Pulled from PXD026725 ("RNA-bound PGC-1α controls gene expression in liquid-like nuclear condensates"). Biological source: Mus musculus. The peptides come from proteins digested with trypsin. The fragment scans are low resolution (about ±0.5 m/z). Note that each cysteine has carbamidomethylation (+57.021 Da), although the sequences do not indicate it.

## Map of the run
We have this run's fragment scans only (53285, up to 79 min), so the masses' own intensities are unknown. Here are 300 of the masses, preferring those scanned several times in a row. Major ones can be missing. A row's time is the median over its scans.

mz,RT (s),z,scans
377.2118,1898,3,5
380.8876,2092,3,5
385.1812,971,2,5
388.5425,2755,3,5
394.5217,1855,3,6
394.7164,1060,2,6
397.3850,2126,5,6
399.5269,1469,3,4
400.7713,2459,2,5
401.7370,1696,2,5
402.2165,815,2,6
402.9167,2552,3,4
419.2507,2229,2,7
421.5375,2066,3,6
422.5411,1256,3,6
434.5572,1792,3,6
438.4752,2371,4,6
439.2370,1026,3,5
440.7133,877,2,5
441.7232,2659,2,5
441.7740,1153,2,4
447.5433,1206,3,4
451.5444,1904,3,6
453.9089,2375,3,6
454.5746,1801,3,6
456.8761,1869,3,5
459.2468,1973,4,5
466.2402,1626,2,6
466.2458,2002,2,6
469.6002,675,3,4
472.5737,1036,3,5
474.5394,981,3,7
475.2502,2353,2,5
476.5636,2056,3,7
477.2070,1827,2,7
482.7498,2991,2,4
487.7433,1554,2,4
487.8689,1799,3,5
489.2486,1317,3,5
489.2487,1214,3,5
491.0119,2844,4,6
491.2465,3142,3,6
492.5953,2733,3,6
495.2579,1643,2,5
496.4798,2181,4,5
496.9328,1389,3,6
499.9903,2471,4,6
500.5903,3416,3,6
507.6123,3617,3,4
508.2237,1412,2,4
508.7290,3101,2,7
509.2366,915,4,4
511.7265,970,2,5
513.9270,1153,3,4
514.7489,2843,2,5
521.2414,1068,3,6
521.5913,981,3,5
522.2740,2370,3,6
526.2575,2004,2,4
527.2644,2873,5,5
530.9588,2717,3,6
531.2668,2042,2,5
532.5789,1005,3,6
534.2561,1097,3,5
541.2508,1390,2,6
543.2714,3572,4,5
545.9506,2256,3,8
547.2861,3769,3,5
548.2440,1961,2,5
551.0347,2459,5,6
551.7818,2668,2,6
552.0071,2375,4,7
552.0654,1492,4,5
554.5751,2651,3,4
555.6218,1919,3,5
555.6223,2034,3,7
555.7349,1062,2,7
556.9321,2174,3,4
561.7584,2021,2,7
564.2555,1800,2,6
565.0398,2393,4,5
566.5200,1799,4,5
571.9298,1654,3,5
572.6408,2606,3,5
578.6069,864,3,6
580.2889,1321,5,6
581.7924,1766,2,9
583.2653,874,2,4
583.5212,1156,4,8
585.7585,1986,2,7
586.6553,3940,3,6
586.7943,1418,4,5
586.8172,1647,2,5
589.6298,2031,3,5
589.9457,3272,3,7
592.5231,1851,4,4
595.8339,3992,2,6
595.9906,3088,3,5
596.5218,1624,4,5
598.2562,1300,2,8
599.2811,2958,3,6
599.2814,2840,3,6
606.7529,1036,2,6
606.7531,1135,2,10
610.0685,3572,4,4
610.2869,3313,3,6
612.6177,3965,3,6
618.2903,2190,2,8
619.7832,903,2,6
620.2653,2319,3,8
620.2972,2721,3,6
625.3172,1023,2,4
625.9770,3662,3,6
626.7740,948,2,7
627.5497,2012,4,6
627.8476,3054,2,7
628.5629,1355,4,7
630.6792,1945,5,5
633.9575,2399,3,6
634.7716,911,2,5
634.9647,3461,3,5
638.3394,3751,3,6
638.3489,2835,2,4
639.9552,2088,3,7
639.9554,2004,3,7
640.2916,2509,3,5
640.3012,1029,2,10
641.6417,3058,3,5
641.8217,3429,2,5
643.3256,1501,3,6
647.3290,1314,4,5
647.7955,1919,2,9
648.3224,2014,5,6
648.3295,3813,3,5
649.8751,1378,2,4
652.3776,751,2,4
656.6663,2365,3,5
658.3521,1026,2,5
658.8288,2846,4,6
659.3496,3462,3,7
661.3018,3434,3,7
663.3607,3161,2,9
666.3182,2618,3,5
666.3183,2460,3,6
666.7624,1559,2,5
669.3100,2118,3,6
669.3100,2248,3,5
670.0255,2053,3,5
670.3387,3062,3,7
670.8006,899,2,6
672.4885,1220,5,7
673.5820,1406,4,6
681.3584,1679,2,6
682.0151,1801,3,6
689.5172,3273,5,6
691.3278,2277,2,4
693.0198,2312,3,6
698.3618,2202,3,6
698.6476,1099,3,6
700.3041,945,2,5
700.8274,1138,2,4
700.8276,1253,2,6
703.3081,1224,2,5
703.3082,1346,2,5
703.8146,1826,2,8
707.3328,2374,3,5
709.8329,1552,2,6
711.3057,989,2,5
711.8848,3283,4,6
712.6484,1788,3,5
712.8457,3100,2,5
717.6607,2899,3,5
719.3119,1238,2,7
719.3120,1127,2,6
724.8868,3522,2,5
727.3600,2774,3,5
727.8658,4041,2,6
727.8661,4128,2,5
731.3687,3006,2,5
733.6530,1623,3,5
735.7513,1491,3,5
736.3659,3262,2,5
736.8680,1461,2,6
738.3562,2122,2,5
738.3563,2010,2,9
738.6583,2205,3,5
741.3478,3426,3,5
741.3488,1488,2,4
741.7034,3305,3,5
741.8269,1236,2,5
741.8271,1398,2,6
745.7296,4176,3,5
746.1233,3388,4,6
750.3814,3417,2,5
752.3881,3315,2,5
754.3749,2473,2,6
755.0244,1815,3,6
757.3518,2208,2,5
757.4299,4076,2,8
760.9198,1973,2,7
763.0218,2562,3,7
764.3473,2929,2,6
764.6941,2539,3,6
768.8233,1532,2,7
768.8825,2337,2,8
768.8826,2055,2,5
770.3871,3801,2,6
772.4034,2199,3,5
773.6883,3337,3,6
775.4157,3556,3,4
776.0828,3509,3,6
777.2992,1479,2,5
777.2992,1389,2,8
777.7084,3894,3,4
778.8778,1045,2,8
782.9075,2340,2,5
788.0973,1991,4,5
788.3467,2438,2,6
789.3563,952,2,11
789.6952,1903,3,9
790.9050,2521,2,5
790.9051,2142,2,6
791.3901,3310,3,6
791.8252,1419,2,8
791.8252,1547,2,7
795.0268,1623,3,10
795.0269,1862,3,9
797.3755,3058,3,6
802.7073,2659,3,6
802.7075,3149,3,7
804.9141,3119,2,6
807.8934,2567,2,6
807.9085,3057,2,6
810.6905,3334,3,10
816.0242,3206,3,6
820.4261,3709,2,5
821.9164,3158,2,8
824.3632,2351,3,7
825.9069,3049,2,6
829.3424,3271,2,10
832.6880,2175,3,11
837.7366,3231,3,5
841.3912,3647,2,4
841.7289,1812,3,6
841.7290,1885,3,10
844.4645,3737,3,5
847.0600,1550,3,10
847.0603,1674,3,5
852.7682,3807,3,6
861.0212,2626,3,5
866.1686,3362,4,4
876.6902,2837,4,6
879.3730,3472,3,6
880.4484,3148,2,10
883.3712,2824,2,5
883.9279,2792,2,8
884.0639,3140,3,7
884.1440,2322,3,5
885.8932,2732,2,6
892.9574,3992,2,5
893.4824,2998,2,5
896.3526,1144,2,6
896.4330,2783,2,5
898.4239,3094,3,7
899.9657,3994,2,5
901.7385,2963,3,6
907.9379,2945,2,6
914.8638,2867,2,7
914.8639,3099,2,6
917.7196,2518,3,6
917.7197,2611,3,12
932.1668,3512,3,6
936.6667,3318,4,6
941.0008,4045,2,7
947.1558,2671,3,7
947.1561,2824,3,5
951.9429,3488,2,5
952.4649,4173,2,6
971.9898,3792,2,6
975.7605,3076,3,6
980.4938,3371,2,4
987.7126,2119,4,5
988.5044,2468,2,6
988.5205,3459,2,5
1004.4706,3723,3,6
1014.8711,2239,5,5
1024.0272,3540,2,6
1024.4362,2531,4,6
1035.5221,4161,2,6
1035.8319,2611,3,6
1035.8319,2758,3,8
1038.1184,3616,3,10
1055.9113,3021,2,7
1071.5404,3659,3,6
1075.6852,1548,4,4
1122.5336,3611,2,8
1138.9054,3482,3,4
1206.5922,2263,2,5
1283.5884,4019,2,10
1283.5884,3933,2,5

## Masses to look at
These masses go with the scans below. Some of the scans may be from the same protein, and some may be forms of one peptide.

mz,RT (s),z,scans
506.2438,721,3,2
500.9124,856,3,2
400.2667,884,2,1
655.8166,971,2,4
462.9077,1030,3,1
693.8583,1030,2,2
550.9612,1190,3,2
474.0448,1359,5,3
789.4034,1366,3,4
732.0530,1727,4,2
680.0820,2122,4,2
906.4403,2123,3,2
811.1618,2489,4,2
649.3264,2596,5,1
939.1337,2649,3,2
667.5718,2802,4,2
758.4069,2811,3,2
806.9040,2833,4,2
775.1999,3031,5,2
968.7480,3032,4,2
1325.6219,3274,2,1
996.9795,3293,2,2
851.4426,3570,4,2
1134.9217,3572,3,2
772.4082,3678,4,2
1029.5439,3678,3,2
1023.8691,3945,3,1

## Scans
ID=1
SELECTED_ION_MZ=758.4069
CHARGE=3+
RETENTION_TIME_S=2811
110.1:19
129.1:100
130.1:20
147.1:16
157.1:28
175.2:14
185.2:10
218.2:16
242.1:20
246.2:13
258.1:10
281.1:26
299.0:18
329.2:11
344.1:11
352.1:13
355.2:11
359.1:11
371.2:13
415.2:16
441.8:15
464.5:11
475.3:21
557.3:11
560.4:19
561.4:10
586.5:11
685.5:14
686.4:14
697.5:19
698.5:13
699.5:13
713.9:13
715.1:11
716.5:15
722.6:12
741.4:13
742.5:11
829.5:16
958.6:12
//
Rank 1: not identified

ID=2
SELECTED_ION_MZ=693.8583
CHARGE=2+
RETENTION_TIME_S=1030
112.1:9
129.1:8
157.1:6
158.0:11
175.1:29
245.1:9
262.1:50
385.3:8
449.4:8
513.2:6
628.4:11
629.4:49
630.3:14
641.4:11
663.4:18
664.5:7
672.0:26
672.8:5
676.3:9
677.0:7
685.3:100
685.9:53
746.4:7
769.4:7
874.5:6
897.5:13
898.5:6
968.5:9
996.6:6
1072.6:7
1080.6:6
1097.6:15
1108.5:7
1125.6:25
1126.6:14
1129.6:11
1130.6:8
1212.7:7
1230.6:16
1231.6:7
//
Rank 1: RTGPTQQQVESR
Match confidence: 99%
Competing matches: n/a
Protein: MAPK regulated corepressor interacting protein 2 (Mcrip2, Q9CQB2)
Ions assigned: 175.1 (y1), 262.1 (y2), 746.4 (y6), 874.5 (y7), 1072.6 (y9), 1129.6 (y10), 1230.6 (y11), 513.2 (b5), 641.4 (b6), 769.4 (b7), 385.3 (b7^2), 897.5 (b8), 449.4 (b8^2), 996.6 (b9), 1125.6 (b10), 157.1 (y1-18), 158.0 (y1-17), 245.1 (y2-17), 1108.5 (b10-17), 129.1 (a1), 968.5 (a9), 1097.6 (a10), 685.3 (parent-18^2), 898.5 (b8 M+1), 1126.6 (b10 M+1), 1130.6 (y10 M+1), 1231.6 (y11 M+1)

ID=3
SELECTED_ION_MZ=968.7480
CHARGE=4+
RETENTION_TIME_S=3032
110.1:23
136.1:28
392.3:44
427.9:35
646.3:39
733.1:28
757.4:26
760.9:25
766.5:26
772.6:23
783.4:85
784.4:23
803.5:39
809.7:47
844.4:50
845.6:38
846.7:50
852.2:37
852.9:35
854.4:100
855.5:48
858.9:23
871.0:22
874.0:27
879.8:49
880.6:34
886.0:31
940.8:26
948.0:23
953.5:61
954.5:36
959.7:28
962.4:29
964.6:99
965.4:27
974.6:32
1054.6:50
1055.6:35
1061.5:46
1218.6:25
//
Rank 1: LVFNRVN[Deamidated]GRRPLTTSPSLEGTQETYTVAHEENVR
Match confidence: 70%
Competing matches: LVFN[Deamidated]RVNGRRPLTTSPSLEGTQETYTVAHEENVR [5%]
Localization is not certain.
Protein: MAPK regulated corepressor interacting protein 2 (Mcrip2, Q9CQB2), if the peptide is right
Ions assigned (top candidate): 646.3 (y5), 783.4 (y6), 392.3 (y6^2), 854.4 (y7), 427.9 (y7^2), 953.5 (y8), 1054.6 (y9), 844.4 (b7), 733.1 (b20^3), 852.2 (b23^3), 886.0 (b24^3), 766.5 (b21^3 or y6-17), 964.6 (parent-18^4), 110.1 (imm H), 136.1 (imm Y), 784.4 (y6 M+1), 855.5 (y7 M+1), 954.5 (y8 M+1), 1055.6 (y9 M+1)

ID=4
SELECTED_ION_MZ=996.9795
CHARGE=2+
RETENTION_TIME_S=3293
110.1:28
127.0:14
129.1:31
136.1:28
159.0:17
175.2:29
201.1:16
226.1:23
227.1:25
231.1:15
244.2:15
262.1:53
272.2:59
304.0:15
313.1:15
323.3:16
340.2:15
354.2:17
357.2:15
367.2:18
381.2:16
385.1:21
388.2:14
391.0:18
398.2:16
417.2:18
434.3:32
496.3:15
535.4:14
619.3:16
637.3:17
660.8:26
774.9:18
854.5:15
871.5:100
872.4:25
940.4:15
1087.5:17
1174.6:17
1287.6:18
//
Rank 1: SALLYGTLSSEPPQDGDSR
Match confidence: 99%
Competing matches: n/a
Protein: Complex I intermediate-associated protein 30, mitochondrial (Ndufaf1, Q9CWX2)
Ions assigned: 175.2 (y1), 262.1 (y2), 434.3 (y4), 871.5 (y8), 1087.5 (y10), 1174.6 (y11), 1287.6 (y12), 159.0 (b2), 272.2 (b3), 385.1 (b4), 417.2 (y4-17), 535.4 (y10-18^2), 367.2 (b4-18), 357.2 (a4), 244.2 (a3 or y2-18), 136.1 (imm Y), 872.4 (y8 M+1)

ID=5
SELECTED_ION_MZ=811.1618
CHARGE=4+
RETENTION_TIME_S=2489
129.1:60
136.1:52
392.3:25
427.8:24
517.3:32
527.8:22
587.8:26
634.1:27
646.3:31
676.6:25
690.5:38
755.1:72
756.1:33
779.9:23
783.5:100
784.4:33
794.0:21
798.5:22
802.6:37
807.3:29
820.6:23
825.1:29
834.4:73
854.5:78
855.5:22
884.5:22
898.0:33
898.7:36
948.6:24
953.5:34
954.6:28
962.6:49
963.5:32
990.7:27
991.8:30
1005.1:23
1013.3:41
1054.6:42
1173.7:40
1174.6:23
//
Rank 1: VNGRRPLTTSPSLEGTQETYTVAHEENVR
Match confidence: 99%
Competing matches: n/a
Protein: MAPK regulated corepressor interacting protein 2 (Mcrip2, Q9CQB2)
Ions assigned: 517.3 (y4), 646.3 (y5), 392.3 (y6^2), 854.5 (y7), 427.8 (y7^2), 953.5 (y8), 1054.6 (y9), 527.8 (y9^2), 634.1 (b12^2), 690.5 (b13^2), 755.1 (b14^2), 834.4 (b16^2), 898.0 (b17^2), 962.6 (b18^2), 1013.3 (b19^2), 820.6 (b23^3), 825.1 (b16-18^2), 783.5 (b15^2 or y6), 136.1 (imm Y), 855.5 (y7 M+1)

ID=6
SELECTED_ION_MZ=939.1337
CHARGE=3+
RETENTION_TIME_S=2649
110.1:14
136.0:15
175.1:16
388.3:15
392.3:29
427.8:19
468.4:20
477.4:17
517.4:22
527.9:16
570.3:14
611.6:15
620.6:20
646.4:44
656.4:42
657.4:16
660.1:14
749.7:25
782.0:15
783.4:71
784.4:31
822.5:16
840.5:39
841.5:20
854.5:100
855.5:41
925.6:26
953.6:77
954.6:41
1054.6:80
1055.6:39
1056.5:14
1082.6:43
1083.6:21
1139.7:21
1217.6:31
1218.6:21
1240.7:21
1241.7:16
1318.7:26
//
Relative to scan 5, this peptide measures about 426.24 Da lighter. Recurring here: that scan's y4, y5, y6^2, y7, y7^2, y9 and y9^2. Shifted by that mass, divided by the ion's charge: scan 5's b18^2 to 749.7 (b14^2 here).
Rank 1: RPLTTSPSLEGTQETYTVAHEENVR
Match confidence: 99%
Competing matches: n/a
Protein: MAPK regulated corepressor interacting protein 2 (Mcrip2, Q9CQB2)
Ions assigned: 175.1 (y1), 388.3 (y3), 517.4 (y4), 646.4 (y5), 783.4 (y6), 392.3 (y6^2), 854.5 (y7), 427.8 (y7^2), 1054.6 (y9), 527.9 (y9^2), 1217.6 (y10), 1318.7 (y11), 660.1 (y11^2), 468.4 (b4), 656.4 (b6), 840.5 (b8), 1082.6 (b10), 1139.7 (b11), 570.3 (b11^2), 1240.7 (b12), 749.7 (b14^2), 822.5 (b8-18), 925.6 (a9), 477.4 (b9^2 or y8^2), 953.6 (b9 or y8), 110.1 (imm H), 136.0 (imm Y), 657.4 (b6 M+1), 784.4 (y6 M+1), 841.5 (b8 M+1), 855.5 (y7 M+1), 1055.6 (y9 M+1), 1083.6 (b10 M+1), 1218.6 (y10 M+1), 1241.7 (b12 M+1)

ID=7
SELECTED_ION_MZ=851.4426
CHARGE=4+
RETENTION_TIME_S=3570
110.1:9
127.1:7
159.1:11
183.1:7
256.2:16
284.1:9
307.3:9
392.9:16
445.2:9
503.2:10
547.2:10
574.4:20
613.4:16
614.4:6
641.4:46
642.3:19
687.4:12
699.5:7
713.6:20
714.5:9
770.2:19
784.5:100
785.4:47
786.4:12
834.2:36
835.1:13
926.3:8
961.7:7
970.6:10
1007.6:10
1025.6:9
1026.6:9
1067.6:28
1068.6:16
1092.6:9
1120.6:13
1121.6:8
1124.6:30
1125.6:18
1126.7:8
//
Rank 1: CRQPVPPTALPAHLQPSAQTQGPWPLASSGPR
Match confidence: 99%
Competing matches: n/a
Protein: MAPK regulated corepressor interacting protein 2 (Mcrip2, Q9CQB2)
Ions assigned: 503.2 (y5), 574.4 (y6), 687.4 (y7), 784.5 (y8), 392.9 (y8^2), 970.6 (y9), 1067.6 (y10), 1124.6 (y11), 445.2 (b3), 1007.6 (b9), 1120.6 (b10), 713.6 (b13^2), 770.2 (b14^2), 834.2 (b15^2), 926.3 (b17^2), 961.7 (b18^2), 613.4 (a5), 1092.6 (a10), 641.4 (b5 or b18^3), 1025.6 (b19^2 or b29^3), 110.1 (imm H), 159.1 (imm W), 785.4 (y8 M+1), 1068.6 (y10 M+1), 1121.6 (b10 M+1), 1125.6 (y11 M+1)

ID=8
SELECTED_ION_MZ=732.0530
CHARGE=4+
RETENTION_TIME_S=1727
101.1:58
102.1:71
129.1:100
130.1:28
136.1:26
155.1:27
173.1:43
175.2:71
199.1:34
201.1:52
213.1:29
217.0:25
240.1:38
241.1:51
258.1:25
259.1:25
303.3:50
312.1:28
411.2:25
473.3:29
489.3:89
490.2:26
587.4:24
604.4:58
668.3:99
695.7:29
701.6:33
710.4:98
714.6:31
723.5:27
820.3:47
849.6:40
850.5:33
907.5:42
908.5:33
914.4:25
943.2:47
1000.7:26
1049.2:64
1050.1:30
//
Rank 1: GAQEAEENPDADREFDDESSEDGEKR
Match confidence: 90%
Competing matches: n/a
Protein: Nuclear speckle splicing regulatory protein 1 (Nsrp1, Q5NCR9)
Ions assigned: 175.2 (y1), 303.3 (y2), 489.3 (y4), 604.4 (y5), 820.3 (y7), 907.5 (y8), 943.2 (y16^2), 1000.7 (y17^2), 1049.2 (y18^2), 129.1 (b2), 240.1 (b3-17), 101.1 (a2), 490.2 (y4 M+1)

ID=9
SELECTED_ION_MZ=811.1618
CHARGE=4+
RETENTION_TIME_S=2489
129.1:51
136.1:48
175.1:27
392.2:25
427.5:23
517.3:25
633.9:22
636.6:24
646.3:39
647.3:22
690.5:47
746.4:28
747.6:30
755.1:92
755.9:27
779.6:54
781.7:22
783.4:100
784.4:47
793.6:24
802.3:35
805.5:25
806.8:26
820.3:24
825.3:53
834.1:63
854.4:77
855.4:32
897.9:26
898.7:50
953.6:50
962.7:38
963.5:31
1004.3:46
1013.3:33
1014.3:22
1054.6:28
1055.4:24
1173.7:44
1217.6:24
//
The same precursor as scan 5 and at about the same time. The peaks in common include scan 5's b18^2, b19^2, y4, y5, y6^2, y7, y8 and y9.
Rank 1: VNGRRPLTTSPSLEGTQETYTVAHEENVR
Match confidence: 99%
Competing matches: n/a
Protein: MAPK regulated corepressor interacting protein 2 (Mcrip2, Q9CQB2)
Ions assigned: 175.1 (y1), 517.3 (y4), 646.3 (y5), 783.4 (y6), 392.2 (y6^2), 854.4 (y7), 953.6 (y8), 1054.6 (y9), 1217.6 (y10), 793.6 (b7), 633.9 (b12^2), 690.5 (b13^2), 755.1 (b14^2), 834.1 (b16^2), 897.9 (b17^2), 962.7 (b18^2), 1013.3 (b19^2), 746.4 (b14-18^2 or b14-17^2), 806.8 (parent-18^4), 136.1 (imm Y), 647.3 (y5 M+1), 784.4 (y6 M+1), 855.4 (y7 M+1)

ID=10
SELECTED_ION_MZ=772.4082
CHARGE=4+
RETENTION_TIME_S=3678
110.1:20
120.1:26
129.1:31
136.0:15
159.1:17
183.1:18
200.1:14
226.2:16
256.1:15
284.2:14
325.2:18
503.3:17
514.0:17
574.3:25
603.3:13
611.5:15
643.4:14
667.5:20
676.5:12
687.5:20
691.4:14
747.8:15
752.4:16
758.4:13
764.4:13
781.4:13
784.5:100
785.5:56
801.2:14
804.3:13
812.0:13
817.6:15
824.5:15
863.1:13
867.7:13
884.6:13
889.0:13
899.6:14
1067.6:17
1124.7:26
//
Relative to scan 7, this peptide measures about 316.14 Da lighter. The peaks in common include that scan's y5, y6, y7, y8, y10 and y11. Moved by the same mass: scan 7's b9 to 691.4 (b7 here).
Rank 1: QPVPPTALPAHLQPSAQTQGPWPLASSGPR
Match confidence: 90%
Competing matches: n/a
Protein: MAPK regulated corepressor interacting protein 2 (Mcrip2, Q9CQB2)
Ions assigned: 503.3 (y5), 574.3 (y6), 687.5 (y7), 784.5 (y8), 1067.6 (y10), 1124.7 (y11), 226.2 (b2), 325.2 (b3), 691.4 (b7), 867.7 (b17^2), 603.3 (b6-17), 884.6 (b9-17), 110.1 (imm H), 159.1 (imm W), 785.5 (y8 M+1)

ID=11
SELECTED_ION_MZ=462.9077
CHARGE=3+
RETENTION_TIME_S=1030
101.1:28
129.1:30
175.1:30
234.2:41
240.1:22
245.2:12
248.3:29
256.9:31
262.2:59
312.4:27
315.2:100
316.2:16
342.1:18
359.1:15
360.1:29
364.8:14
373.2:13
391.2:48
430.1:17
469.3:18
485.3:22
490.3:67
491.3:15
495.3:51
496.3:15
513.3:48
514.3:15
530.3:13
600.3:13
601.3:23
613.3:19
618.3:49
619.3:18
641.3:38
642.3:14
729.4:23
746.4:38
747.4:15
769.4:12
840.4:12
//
The same neutral mass as scan 2, at another charge and at about the same time. The peaks in common include that scan's b5, b6, b7, y1, y2 and y6.
Rank 1: RTGPTQQQVESR
Match confidence: 99%
Competing matches: n/a
Protein: MAPK regulated corepressor interacting protein 2 (Mcrip2, Q9CQB2)
Ions assigned: 175.1 (y1), 262.2 (y2), 391.2 (y3), 490.3 (y4), 618.3 (y5), 746.4 (y6), 315.2 (b3), 513.3 (b5), 641.3 (b6), 769.4 (b7), 245.2 (y2-17), 373.2 (y3-18), 600.3 (y5-18), 601.3 (y5-17), 729.4 (y6-17), 364.8 (y6-18^2), 240.1 (b2-18), 495.3 (b5-18), 312.4 (b6-18^2), 129.1 (a1), 485.3 (a5), 491.3 (y4 M+1), 514.3 (b5 M+1), 619.3 (y5 M+1), 642.3 (b6 M+1), 747.4 (y6 M+1)

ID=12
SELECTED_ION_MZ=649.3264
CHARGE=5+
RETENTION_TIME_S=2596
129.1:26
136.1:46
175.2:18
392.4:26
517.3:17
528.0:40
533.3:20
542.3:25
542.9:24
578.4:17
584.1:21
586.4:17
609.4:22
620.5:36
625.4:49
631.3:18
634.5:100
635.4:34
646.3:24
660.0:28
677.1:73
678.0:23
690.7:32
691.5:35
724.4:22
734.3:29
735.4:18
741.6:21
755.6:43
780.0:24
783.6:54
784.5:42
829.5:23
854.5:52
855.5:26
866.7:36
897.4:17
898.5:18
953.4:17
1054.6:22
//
Against scan 5, this peptide measures about 0.98 Da heavier. Recurring here: that scan's b17^2, y4, y5, y6^2, y7, y8, y9 and y9^2.
Rank 1: VN[Deamidated]GRRPLTTSPSLEGTQETYTVAHEENVR
Match confidence: 90%
Competing matches: n/a
Protein: MAPK regulated corepressor interacting protein 2 (Mcrip2, Q9CQB2)
Ions assigned: 175.2 (y1), 517.3 (y4), 646.3 (y5), 783.6 (y6), 392.4 (y6^2), 854.5 (y7), 953.4 (y8), 1054.6 (y9), 528.0 (y9^2), 609.4 (y10^2), 660.0 (y11^2), 542.3 (b10^2), 634.5 (b12^2), 755.6 (b14^2), 898.5 (b17^2), 866.7 (b24^3), 136.1 (imm Y), 855.5 (y7 M+1)

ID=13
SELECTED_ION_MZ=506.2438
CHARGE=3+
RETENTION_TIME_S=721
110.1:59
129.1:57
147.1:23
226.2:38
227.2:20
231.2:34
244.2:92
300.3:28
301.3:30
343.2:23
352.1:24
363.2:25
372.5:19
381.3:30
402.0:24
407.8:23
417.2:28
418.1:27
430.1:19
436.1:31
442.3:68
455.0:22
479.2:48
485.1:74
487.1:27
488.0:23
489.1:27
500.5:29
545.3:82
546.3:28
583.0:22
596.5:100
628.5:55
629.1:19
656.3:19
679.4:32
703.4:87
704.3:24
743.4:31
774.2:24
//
Rank 1: SRGEDTGASM[Oxidation]KHPK
Match confidence: 99%
Competing matches: n/a
Protein: Nuclear speckle splicing regulatory protein 1 (Nsrp1, Q5NCR9)
Ions assigned: 147.1 (y1), 381.3 (y3), 656.3 (y5), 743.4 (y6), 372.5 (y6^2), 407.8 (y7^2), 436.1 (y8^2), 487.1 (y9^2), 301.3 (b3), 430.1 (b4), 545.3 (b5), 703.4 (b7), 352.1 (b7^2), 129.1 (y1-18), 343.2 (b7-18^2), 226.2 (b2-18 or y2-18), 244.2 (y2 or b2), 500.5 (parent-18^3), 110.1 (imm H), 546.3 (b5 M+1), 704.3 (b7 M+1)

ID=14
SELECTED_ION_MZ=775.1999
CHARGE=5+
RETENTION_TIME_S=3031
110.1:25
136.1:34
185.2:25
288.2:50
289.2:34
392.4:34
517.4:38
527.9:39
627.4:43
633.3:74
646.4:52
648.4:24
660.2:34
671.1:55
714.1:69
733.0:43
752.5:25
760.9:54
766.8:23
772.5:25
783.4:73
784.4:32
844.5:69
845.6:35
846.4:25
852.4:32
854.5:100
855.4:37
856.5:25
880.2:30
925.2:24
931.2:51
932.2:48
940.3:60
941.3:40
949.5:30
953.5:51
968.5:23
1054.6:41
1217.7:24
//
Against scan 12, the neutral mass is about 629.37 Da heavier. The peaks in common include scan 12's y4, y5, y6, y6^2, y7, y8, y9 and y9^2. Moved by the same mass, divided by the ion's charge: scan 12's b12^2 to 949.5 (b17^2 here).
Rank 1: LVFNRVN[Deamidated]GRRPLTTSPSLEGTQETYTVAHEENVR
Match confidence: 70%
Competing matches: LVFN[Deamidated]RVNGRRPLTTSPSLEGTQETYTVAHEENVR [5%]
Localization is not certain.
Protein: MAPK regulated corepressor interacting protein 2 (Mcrip2, Q9CQB2), if the peptide is right
Ions assigned (top candidate): 517.4 (y4), 646.4 (y5), 783.4 (y6), 392.4 (y6^2), 854.5 (y7), 953.5 (y8), 1054.6 (y9), 527.9 (y9^2), 1217.7 (y10), 844.5 (b7), 949.5 (b17^2), 633.3 (b17^3), 671.1 (b18^3), 714.1 (b19^3), 733.0 (b20^3), 766.8 (b21^3), 852.4 (b23^3), 185.2 (a2), 880.2 (b24-18^3 or b24-17^3), 940.3 (b25^3 or b17-18^2), 110.1 (imm H), 136.1 (imm Y), 784.4 (y6 M+1), 845.6 (b7 M+1), 855.4 (y7 M+1)

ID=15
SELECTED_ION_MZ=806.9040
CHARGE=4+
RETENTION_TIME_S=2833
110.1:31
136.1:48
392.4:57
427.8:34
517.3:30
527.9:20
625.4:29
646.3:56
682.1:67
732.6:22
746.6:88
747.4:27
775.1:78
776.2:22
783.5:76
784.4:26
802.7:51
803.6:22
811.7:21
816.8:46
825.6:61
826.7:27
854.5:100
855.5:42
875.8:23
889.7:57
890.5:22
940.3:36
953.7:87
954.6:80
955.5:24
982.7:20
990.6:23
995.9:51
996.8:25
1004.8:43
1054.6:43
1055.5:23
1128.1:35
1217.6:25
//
Compared with scan 5, the neutral mass is about 17.03 Da lighter. The peaks in common include scan 5's y4, y5, y6^2, y7, y7^2, y9 and y9^2. Shifted by that mass, divided by the ion's charge: scan 5's b12^2 to 625.4, b13^2 to 682.1, b14^2 to 746.6, b16^2 to 825.6, b17^2 to 889.7.
Rank 1: VN[Ammonia-loss]GRRPLTTSPSLEGTQETYTVAHEENVR
Match confidence: 60%
Competing matches: n/a
Protein: MAPK regulated corepressor interacting protein 2 (Mcrip2, Q9CQB2), if the peptide is right
Ions assigned: 517.3 (y4), 646.3 (y5), 783.5 (y6), 392.4 (y6^2), 854.5 (y7), 427.8 (y7^2), 1054.6 (y9), 527.9 (y9^2), 1217.6 (y10), 625.4 (b12^2), 682.1 (b13^2), 746.6 (b14^2), 775.1 (b15^2), 825.6 (b16^2), 889.7 (b17^2), 1004.8 (b19^2), 953.7 (y8 or b18^2), 802.7 (parent-18^4), 110.1 (imm H), 136.1 (imm Y), 784.4 (y6 M+1), 855.5 (y7 M+1), 1055.5 (y9 M+1)

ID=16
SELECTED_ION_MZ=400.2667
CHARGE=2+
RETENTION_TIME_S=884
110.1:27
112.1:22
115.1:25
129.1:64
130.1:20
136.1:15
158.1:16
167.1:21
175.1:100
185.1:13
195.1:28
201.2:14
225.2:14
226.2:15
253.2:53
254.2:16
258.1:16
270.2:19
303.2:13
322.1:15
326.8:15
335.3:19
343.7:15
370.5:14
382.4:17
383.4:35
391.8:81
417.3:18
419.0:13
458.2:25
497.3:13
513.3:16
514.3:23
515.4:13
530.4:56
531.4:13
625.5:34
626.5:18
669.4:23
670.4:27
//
Rank 1: RLGLGKR
Match confidence: 90%
Competing matches: n/a
Protein: Nuclear receptor-interacting protein 2 (Nrip2, Q9JHR9)
Ions assigned: 175.1 (y1), 303.2 (y2), 530.4 (y5), 270.2 (b2), 497.3 (b5), 625.5 (b6), 158.1 (y1-17), 513.3 (y5-17), 253.2 (b2-17), 129.1 (a1), 531.4 (y5 M+1), 626.5 (b6 M+1)

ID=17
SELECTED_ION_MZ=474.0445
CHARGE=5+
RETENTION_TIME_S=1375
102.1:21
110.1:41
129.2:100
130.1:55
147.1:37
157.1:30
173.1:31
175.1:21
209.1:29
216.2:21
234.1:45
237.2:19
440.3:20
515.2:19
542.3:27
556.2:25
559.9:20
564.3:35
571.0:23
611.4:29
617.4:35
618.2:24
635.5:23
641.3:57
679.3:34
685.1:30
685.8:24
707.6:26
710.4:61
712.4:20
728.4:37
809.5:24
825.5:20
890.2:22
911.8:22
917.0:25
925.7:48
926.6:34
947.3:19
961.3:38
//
Rank 1: LAEERPEKGSEQERPPEAVSK
Match confidence: 99%
Competing matches: n/a
Protein: Nuclear speckle splicing regulatory protein 1 (Nsrp1, Q5NCR9)
Ions assigned: 147.1 (y1), 234.1 (y2), 571.0 (y10^2), 635.5 (y11^2), 707.6 (y13^2), 685.1 (y18^3), 728.4 (y19^3), 825.5 (b7), 129.2 (y1-18), 216.2 (y2-18), 515.2 (y5-18), 157.1 (a2)

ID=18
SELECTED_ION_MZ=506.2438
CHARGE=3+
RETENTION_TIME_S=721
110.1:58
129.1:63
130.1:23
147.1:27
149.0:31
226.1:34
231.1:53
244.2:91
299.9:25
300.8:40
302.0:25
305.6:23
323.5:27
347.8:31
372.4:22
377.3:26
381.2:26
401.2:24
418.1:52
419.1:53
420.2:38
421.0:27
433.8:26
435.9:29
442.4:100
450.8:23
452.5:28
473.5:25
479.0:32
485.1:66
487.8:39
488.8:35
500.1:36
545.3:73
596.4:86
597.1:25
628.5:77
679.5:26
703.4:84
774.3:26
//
The same precursor as scan 13 and at about the same time. Shared peaks include that scan's b5, b7, y1, y3 and y6^2.
Rank 1: SRGEDTGASM[Oxidation]KHPK
Match confidence: 99%
Competing matches: n/a
Protein: Nuclear speckle splicing regulatory protein 1 (Nsrp1, Q5NCR9)
Ions assigned: 147.1 (y1), 381.2 (y3), 372.4 (y6^2), 545.3 (b5), 323.5 (b6^2), 703.4 (b7), 774.3 (b8), 129.1 (y1-18), 226.1 (y2-18 or b2-18), 244.2 (y2 or b2), 110.1 (imm H)

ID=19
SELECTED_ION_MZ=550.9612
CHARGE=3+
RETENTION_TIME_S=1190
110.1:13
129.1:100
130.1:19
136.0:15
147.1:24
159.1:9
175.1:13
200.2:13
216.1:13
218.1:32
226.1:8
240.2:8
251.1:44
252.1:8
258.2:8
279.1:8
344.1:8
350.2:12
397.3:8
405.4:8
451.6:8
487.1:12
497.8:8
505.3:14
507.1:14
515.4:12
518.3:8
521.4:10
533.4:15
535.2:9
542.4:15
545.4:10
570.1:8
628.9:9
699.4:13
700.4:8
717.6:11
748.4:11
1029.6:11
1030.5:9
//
Rank 1: DYSKKPALDKTADAK
Match confidence: 90%
Competing matches: n/a
Protein: Pyridoxal phosphate homeostasis protein (Plpbp, Q9Z2Y8)
Ions assigned: 147.1 (y1), 218.1 (y2), 505.3 (y5), 748.4 (y7), 1029.6 (y10), 515.4 (y10^2), 344.1 (y10^3), 279.1 (b2), 717.6 (b13^2), 129.1 (y1-18), 200.2 (y2-18), 251.1 (a2), 136.0 (imm Y), 1030.5 (y10 M+1)

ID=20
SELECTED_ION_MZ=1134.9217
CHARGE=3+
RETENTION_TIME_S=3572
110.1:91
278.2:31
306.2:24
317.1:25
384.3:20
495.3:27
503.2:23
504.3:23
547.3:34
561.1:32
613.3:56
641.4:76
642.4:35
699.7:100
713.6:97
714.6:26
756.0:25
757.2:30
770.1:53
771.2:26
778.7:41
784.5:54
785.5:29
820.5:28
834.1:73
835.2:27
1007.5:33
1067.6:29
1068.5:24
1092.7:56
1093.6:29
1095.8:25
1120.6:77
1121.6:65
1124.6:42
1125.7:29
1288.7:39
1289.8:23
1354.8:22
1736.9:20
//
The same neutral mass as scan 7, at another charge and at about the same time. Recurring here: scan 7's b10, b13^2, b14^2, b15^2, y5, y8, y10 and y11.
Rank 1: CRQPVPPTALPAHLQPSAQTQGPWPLASSGPR
Match confidence: 90%
Competing matches: n/a
Protein: MAPK regulated corepressor interacting protein 2 (Mcrip2, Q9CQB2)
Ions assigned: 503.2 (y5), 784.5 (y8), 1067.6 (y10), 1124.6 (y11), 820.5 (y16^2), 1736.9 (y17), 317.1 (b2), 641.4 (b5), 1007.5 (b9), 504.3 (b9^2), 1120.6 (b10), 561.1 (b10^2), 1288.7 (b12), 713.6 (b13^2), 770.1 (b14^2), 834.1 (b15^2), 495.3 (b9-18^2), 613.3 (a5), 1092.7 (a10), 110.1 (imm H), 642.4 (b5 M+1), 785.5 (y8 M+1), 1068.5 (y10 M+1), 1121.6 (b10 M+1), 1125.7 (y11 M+1), 1289.8 (b12 M+1)

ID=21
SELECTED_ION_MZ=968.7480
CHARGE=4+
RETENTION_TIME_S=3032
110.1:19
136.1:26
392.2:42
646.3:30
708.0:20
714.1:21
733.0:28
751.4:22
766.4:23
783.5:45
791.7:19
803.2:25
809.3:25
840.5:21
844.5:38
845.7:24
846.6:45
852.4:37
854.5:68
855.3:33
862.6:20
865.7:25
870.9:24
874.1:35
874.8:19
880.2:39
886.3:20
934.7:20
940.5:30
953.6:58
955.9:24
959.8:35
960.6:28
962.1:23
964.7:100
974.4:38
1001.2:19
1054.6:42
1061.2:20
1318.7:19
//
Relative to scan 12, this peptide measures about 629.37 Da heavier. Recurring here: that scan's y5, y6, y6^2, y7, y8 and y9.
Rank 1: LVFNRVN[Deamidated]GRRPLTTSPSLEGTQETYTVAHEENVR
Match confidence: 75%
Competing matches: n/a
Protein: MAPK regulated corepressor interacting protein 2 (Mcrip2, Q9CQB2), if the peptide is right
Ions assigned: 646.3 (y5), 783.5 (y6), 392.2 (y6^2), 854.5 (y7), 953.6 (y8), 1054.6 (y9), 1318.7 (y11), 844.5 (b7), 714.1 (b19^3), 733.0 (b20^3), 809.3 (b22^3), 852.4 (b23^3), 1061.2 (b19-18^2), 766.4 (y6-17 or b21^3), 964.7 (parent-18^4), 110.1 (imm H), 136.1 (imm Y), 845.7 (b7 M+1), 855.3 (y7 M+1)

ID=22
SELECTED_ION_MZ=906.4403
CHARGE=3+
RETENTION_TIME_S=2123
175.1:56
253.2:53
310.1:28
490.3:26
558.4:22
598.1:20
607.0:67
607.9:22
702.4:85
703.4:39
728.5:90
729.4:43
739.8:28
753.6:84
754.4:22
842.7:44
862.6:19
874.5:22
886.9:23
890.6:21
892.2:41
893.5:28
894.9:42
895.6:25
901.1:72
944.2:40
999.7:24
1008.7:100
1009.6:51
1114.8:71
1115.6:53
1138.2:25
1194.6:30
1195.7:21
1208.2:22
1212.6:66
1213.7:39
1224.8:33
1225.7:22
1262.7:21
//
Rank 1: LRGYPDETNSESRPPQQSCVLQR
Match confidence: 99%
Competing matches: n/a
Protein: Nuclear speckle splicing regulatory protein 1 (Nsrp1, Q5NCR9)
Ions assigned: 175.1 (y1), 890.6 (y7), 1115.6 (y9), 1212.6 (y10), 607.0 (y10^2), 728.5 (y12^2), 893.5 (y15^2), 944.2 (y16^2), 1008.7 (y17^2), 1114.8 (y19^2), 1224.8 (y21^2), 490.3 (b4), 702.4 (b6), 1262.7 (b11), 753.6 (b13^2), 1208.2 (b21^2), 1194.6 (y10-18), 999.7 (y17-18^2), 253.2 (b2-17), 310.1 (b3-17), 703.4 (b6 M+1), 1195.7 (y10-18 M+1), 1213.7 (y10 M+1)

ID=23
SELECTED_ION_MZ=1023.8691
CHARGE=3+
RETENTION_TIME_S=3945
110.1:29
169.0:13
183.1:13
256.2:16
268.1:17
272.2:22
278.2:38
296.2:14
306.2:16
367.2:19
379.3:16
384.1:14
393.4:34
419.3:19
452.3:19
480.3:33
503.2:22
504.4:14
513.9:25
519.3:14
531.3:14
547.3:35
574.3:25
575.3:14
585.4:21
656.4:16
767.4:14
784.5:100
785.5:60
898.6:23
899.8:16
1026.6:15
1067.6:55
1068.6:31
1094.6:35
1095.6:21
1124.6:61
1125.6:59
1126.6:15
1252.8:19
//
Compared with scan 10, this peptide measures about 17.02 Da lighter. Recurring here: that scan's y5, y6, y8, y10 and y11.
Rank 1: [Gln->pyro-Glu]-QPVPPTALPAHLQPSAQTQGPWPLASSGPR
Match confidence: 60%
Competing matches: n/a
Protein: MAPK regulated corepressor interacting protein 2 (Mcrip2, Q9CQB2), if the peptide is right
Ions assigned: 272.2 (y2), 503.2 (y5), 574.3 (y6), 784.5 (y8), 1067.6 (y10), 1124.6 (y11), 1252.8 (y12), 767.4 (y8-17), 585.4 (b6-18), 656.4 (b7-18), 110.1 (imm H), 785.5 (y8 M+1), 1068.6 (y10 M+1)

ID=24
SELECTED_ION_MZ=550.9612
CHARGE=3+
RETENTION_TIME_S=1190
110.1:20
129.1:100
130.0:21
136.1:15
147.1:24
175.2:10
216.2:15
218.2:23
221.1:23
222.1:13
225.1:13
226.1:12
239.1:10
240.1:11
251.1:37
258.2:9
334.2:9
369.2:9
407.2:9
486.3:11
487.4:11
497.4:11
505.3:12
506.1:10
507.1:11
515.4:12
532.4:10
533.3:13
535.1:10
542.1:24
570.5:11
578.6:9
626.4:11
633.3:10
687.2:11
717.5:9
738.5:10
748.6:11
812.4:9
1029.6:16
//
Same precursor as scan 19 and at about the same time. The peaks in common include that scan's b13^2, y1, y2, y5, y7, y10 and y10^2.
Rank 1: DYSKKPALDKTADAK
Match confidence: 99%
Competing matches: n/a
Protein: Pyridoxal phosphate homeostasis protein (Plpbp, Q9Z2Y8)
Ions assigned: 147.1 (y1), 218.2 (y2), 505.3 (y5), 633.3 (y6), 748.6 (y7), 1029.6 (y10), 515.4 (y10^2), 687.2 (y13^2), 717.5 (b13^2), 129.1 (y1-18), 570.5 (y11-18^2), 251.1 (a2), 136.1 (imm Y)

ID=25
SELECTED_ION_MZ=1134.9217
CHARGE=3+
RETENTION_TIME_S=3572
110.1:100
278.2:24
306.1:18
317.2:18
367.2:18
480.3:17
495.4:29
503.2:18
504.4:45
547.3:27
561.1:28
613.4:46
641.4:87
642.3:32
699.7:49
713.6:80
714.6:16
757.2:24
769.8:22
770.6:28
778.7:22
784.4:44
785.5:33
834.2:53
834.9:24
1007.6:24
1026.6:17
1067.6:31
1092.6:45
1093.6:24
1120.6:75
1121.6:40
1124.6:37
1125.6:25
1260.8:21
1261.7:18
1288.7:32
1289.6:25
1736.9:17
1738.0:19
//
Same precursor as scan 20 and at about the same time. Recurring here: scan 20's b13^2, b14^2, b15^2, y5, y8, y10, y11 and y17.
Rank 1: CRQPVPPTALPAHLQPSAQTQGPWPLASSGPR
Match confidence: 90%
Competing matches: n/a
Protein: MAPK regulated corepressor interacting protein 2 (Mcrip2, Q9CQB2)
Ions assigned: 503.2 (y5), 784.4 (y8), 1067.6 (y10), 1124.6 (y11), 1736.9 (y17), 317.2 (b2), 641.4 (b5), 1007.6 (b9), 504.4 (b9^2), 1120.6 (b10), 561.1 (b10^2), 1288.7 (b12), 713.6 (b13^2), 769.8 (b14^2), 834.2 (b15^2), 495.4 (b9-18^2), 613.4 (a5), 1092.6 (a10), 1260.8 (a12), 110.1 (imm H), 642.3 (b5 M+1), 1121.6 (b10 M+1), 1125.6 (y11 M+1), 1289.6 (b12 M+1), 1738.0 (y17 M+1)

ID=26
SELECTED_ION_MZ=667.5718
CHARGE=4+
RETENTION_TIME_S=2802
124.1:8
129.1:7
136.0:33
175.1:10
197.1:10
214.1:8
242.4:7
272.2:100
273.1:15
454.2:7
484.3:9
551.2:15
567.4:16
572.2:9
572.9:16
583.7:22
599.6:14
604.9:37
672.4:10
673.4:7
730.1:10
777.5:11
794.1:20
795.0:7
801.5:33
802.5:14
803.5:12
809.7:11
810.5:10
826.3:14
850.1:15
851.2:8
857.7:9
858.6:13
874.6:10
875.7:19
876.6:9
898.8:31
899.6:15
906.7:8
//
Rank 1: QLDGGPADESGPRPVQYVESTPDPR
Match confidence: 90%
Competing matches: n/a
Protein: MAPK regulated corepressor interacting protein 2 (Mcrip2, Q9CQB2)
Ions assigned: 175.1 (y1), 272.2 (y2), 484.3 (y4), 672.4 (y6), 801.5 (y7), 809.7 (y23^3), 242.4 (b2), 567.4 (y5-18), 454.2 (b5-17), 551.2 (b6-17), 730.1 (b15-18^2), 794.1 (b16-18^2), 875.7 (b17-18^2), 214.1 (a2), 136.0 (imm Y), 802.5 (y7 M+1)

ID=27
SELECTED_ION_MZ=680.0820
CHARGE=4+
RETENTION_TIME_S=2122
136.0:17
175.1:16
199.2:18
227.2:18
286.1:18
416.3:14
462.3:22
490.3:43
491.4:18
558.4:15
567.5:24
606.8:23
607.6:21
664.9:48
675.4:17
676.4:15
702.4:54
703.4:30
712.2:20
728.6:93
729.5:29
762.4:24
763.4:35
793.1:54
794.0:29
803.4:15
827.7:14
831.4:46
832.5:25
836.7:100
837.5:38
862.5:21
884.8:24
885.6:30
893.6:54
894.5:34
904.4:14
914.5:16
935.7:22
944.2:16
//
The same neutral mass as scan 22, at another charge and at about the same time. Shared peaks include that scan's b4, b6, y1, y10^2, y12^2, y15^2 and y16^2.
Rank 1: LRGYPDETNSESRPPQQSCVLQR
Match confidence: 99%
Competing matches: n/a
Protein: Nuclear speckle splicing regulatory protein 1 (Nsrp1, Q5NCR9)
Ions assigned: 175.1 (y1), 416.3 (y3), 762.4 (y6), 606.8 (y10^2), 728.6 (y12^2), 793.1 (y13^2), 836.7 (y14^2), 893.6 (y15^2), 944.2 (y16^2), 490.3 (b4), 702.4 (b6), 831.4 (b7), 286.1 (y2-17), 462.3 (a4), 803.4 (a7), 904.4 (a8), 567.5 (b10^2 or b15^3), 675.4 (y5 or b12^2), 914.5 (b16^2 or b8-18), 136.0 (imm Y), 491.4 (b4 M+1), 703.4 (b6 M+1), 832.5 (b7 M+1)

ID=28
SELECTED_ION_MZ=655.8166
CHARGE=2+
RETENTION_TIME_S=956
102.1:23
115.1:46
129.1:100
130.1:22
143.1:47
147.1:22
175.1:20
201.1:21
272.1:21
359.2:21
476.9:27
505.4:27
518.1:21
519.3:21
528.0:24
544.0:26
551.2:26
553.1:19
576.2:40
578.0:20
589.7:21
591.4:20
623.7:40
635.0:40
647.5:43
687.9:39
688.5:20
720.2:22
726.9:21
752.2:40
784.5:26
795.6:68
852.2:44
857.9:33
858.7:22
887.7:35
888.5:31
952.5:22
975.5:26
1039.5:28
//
Rank 1: AAESSAM[Oxidation]AATEKK
Match confidence: 99%
Competing matches: n/a
Protein: NADH dehydrogenase [ubiquinone] 1 alpha subcomplex subunit 7 (Ndufa7, Q9Z1P6)
Ions assigned: 147.1 (y1), 505.4 (y4), 576.2 (y5), 647.5 (y6), 952.5 (y9), 476.9 (y9^2), 1039.5 (y10), 143.1 (b2), 272.1 (b3), 359.2 (b4), 129.1 (y1-18), 115.1 (a2)

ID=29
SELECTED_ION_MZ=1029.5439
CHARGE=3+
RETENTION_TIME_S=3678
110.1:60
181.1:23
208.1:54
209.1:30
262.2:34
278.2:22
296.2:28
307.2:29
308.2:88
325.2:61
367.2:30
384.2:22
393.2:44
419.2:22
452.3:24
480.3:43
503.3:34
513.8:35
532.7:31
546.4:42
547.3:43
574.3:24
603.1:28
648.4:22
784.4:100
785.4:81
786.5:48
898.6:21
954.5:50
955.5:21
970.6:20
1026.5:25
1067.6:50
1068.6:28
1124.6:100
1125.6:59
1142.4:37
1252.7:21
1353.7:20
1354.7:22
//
Same neutral mass as scan 10, in a different charge state and at about the same time. Recurring here: that scan's b3, y5, y6, y8, y10 and y11.
Rank 1: QPVPPTALPAHLQPSAQTQGPWPLASSGPR
Match confidence: 90%
Competing matches: n/a
Protein: MAPK regulated corepressor interacting protein 2 (Mcrip2, Q9CQB2)
Ions assigned: 503.3 (y5), 574.3 (y6), 784.4 (y8), 970.6 (y9), 1067.6 (y10), 1124.6 (y11), 1252.7 (y12), 1353.7 (y13), 1142.4 (y22^2), 325.2 (b3), 208.1 (b2-18), 307.2 (b3-18), 308.2 (b3-17), 603.1 (b12-18^2), 954.5 (y28^3 or b10-18), 110.1 (imm H), 1068.6 (y10 M+1), 1125.6 (y11 M+1)

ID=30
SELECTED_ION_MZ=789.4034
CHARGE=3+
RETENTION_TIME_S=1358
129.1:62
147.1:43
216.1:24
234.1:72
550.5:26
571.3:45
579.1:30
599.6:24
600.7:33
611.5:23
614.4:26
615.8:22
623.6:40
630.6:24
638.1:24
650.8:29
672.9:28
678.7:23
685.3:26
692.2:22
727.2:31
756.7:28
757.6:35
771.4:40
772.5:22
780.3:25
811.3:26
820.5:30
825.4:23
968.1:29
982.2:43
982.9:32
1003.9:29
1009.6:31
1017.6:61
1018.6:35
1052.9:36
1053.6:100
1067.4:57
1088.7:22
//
The same neutral mass as scan 17, at another charge and at about the same time. Shared peaks include scan 17's b7, y1, y2, y10^2 and y18^3.
Rank 1: LAEERPEKGSEQERPPEAVSK
Match confidence: 99%
Competing matches: n/a
Protein: Nuclear speckle splicing regulatory protein 1 (Nsrp1, Q5NCR9)
Ions assigned: 147.1 (y1), 234.1 (y2), 630.6 (y6), 727.2 (y7), 571.3 (y10^2), 771.4 (y14^2), 685.3 (y18^3), 825.4 (b7), 820.5 (b14^2), 982.2 (b17^2), 1017.6 (b18^2), 1067.4 (b19^2), 129.1 (y1-18), 216.1 (y2-18), 811.3 (b14-18^2), 678.7 (y12^2 or b18^3)

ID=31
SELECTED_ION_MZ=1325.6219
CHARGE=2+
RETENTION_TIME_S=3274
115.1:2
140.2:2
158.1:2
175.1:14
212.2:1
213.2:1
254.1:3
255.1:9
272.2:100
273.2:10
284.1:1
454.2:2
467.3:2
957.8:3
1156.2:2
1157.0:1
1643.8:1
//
Rank 1: [Gln->pyro-Glu]-QLDGGPADESGPRPVQYVESTPDPR
Match confidence: 60%
Competing matches: n/a
Protein: MAPK regulated corepressor interacting protein 2 (Mcrip2, Q9CQB2), if the peptide is right
Ions assigned: 175.1 (y1), 272.2 (y2), 957.8 (y17^2), 1156.2 (y22^2), 454.2 (b5), 158.1 (y1-17), 254.1 (y2-18), 255.1 (y2-17), 467.3 (y4-17)

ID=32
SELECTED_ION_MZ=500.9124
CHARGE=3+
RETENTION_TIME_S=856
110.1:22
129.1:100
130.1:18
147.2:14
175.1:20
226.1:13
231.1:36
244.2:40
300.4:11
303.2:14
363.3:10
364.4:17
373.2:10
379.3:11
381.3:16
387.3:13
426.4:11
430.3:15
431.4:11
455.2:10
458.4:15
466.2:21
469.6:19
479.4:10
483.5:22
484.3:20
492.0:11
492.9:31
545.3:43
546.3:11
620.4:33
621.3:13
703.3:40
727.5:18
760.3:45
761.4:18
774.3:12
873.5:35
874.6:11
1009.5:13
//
Relative to scan 13, the neutral mass is about 15.99 Da lighter. Recurring here: that scan's b4, b5, b7, y1 and y3. Moved by the same mass, divided by the ion's charge: that scan's y6 to 727.5, y6^2 to 364.4.
Rank 1: SRGEDTGASMKHPK
Match confidence: 99%
Competing matches: n/a
Protein: Nuclear speckle splicing regulatory protein 1 (Nsrp1, Q5NCR9)
Ions assigned: 147.2 (y1), 381.3 (y3), 727.5 (y6), 364.4 (y6^2), 430.3 (b4), 545.3 (b5), 703.3 (b7), 774.3 (b8), 129.1 (y1-18), 363.3 (y3-18), 226.1 (b2-18 or y2-18), 244.2 (y2 or b2), 620.4 (b12-18^2 or y12-18^2), 110.1 (imm H), 546.3 (b5 M+1)

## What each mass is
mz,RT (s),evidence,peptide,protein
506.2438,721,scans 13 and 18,SRGEDTGASM[Oxidation]KHPK,Nsrp1
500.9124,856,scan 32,SRGEDTGASMKHPK,Nsrp1
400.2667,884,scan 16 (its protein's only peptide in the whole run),RLGLGKR,Nrip2 (rests on one peptide)
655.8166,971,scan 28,AAESSAM[Oxidation]AATEKK,Ndufa7
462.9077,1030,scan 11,RTGPTQQQVESR,Mcrip2
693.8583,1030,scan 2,RTGPTQQQVESR,Mcrip2
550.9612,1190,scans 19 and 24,DYSKKPALDKTADAK,Plpbp
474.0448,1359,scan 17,LAEERPEKGSEQERPPEAVSK,Nsrp1
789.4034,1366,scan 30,LAEERPEKGSEQERPPEAVSK,Nsrp1
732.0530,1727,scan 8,GAQEAEENPDADREFDDESSEDGEKR,Nsrp1
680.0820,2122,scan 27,LRGYPDETNSESRPPQQSCVLQR,Nsrp1
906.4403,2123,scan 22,LRGYPDETNSESRPPQQSCVLQR,Nsrp1
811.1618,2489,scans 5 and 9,VNGRRPLTTSPSLEGTQETYTVAHEENVR,Mcrip2
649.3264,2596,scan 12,VN[Deamidated]GRRPLTTSPSLEGTQETYTVAHEENVR,Mcrip2
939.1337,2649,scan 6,RPLTTSPSLEGTQETYTVAHEENVR,Mcrip2
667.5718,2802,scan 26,QLDGGPADESGPRPVQYVESTPDPR,Mcrip2
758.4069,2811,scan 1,unknown,-
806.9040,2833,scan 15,VN[Ammonia-loss]GRRPLTTSPSLEGTQETYTVAHEENVR (uncertain),"Mcrip2, if the peptide is right"
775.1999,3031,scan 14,LVFNRVN[Deamidated]GRRPLTTSPSLEGTQETYTVAHEENVR (uncertain),"Mcrip2, if the peptide is right"
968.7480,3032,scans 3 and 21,LVFNRVN[Deamidated]GRRPLTTSPSLEGTQETYTVAHEENVR (uncertain),"Mcrip2, if the peptide is right"
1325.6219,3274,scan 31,[Gln->pyro-Glu]-QLDGGPADESGPRPVQYVESTPDPR (uncertain),"Mcrip2, if the peptide is right"
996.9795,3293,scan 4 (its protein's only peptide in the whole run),SALLYGTLSSEPPQDGDSR,Ndufaf1 (rests on one peptide)
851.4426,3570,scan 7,CRQPVPPTALPAHLQPSAQTQGPWPLASSGPR,Mcrip2
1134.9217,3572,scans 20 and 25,CRQPVPPTALPAHLQPSAQTQGPWPLASSGPR,Mcrip2
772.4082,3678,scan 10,QPVPPTALPAHLQPSAQTQGPWPLASSGPR,Mcrip2
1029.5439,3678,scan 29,QPVPPTALPAHLQPSAQTQGPWPLASSGPR,Mcrip2
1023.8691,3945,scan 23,[Gln->pyro-Glu]-QPVPPTALPAHLQPSAQTQGPWPLASSGPR (uncertain),"Mcrip2, if the peptide is right"

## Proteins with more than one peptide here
- Scans 2, 5, 6, 7, 9, 10, 11, 12, 20, 25, 26 and 29: 6 peptides of MAPK regulated corepressor interacting protein 2 (Mcrip2, Q9CQB2). These scans cover residues 16-27, 34-65, 71-99 and 111-135 of its 160 residues. Scans 3, 14, 15, 21, 23 and 31 may belong here too.
- Scans 8, 13, 17, 18, 22, 27, 30 and 32: 4 peptides of Nuclear speckle splicing regulatory protein 1 (Nsrp1, Q5NCR9). These scans cover residues 213-261, 267-280 and 486-506 of its 542 residues.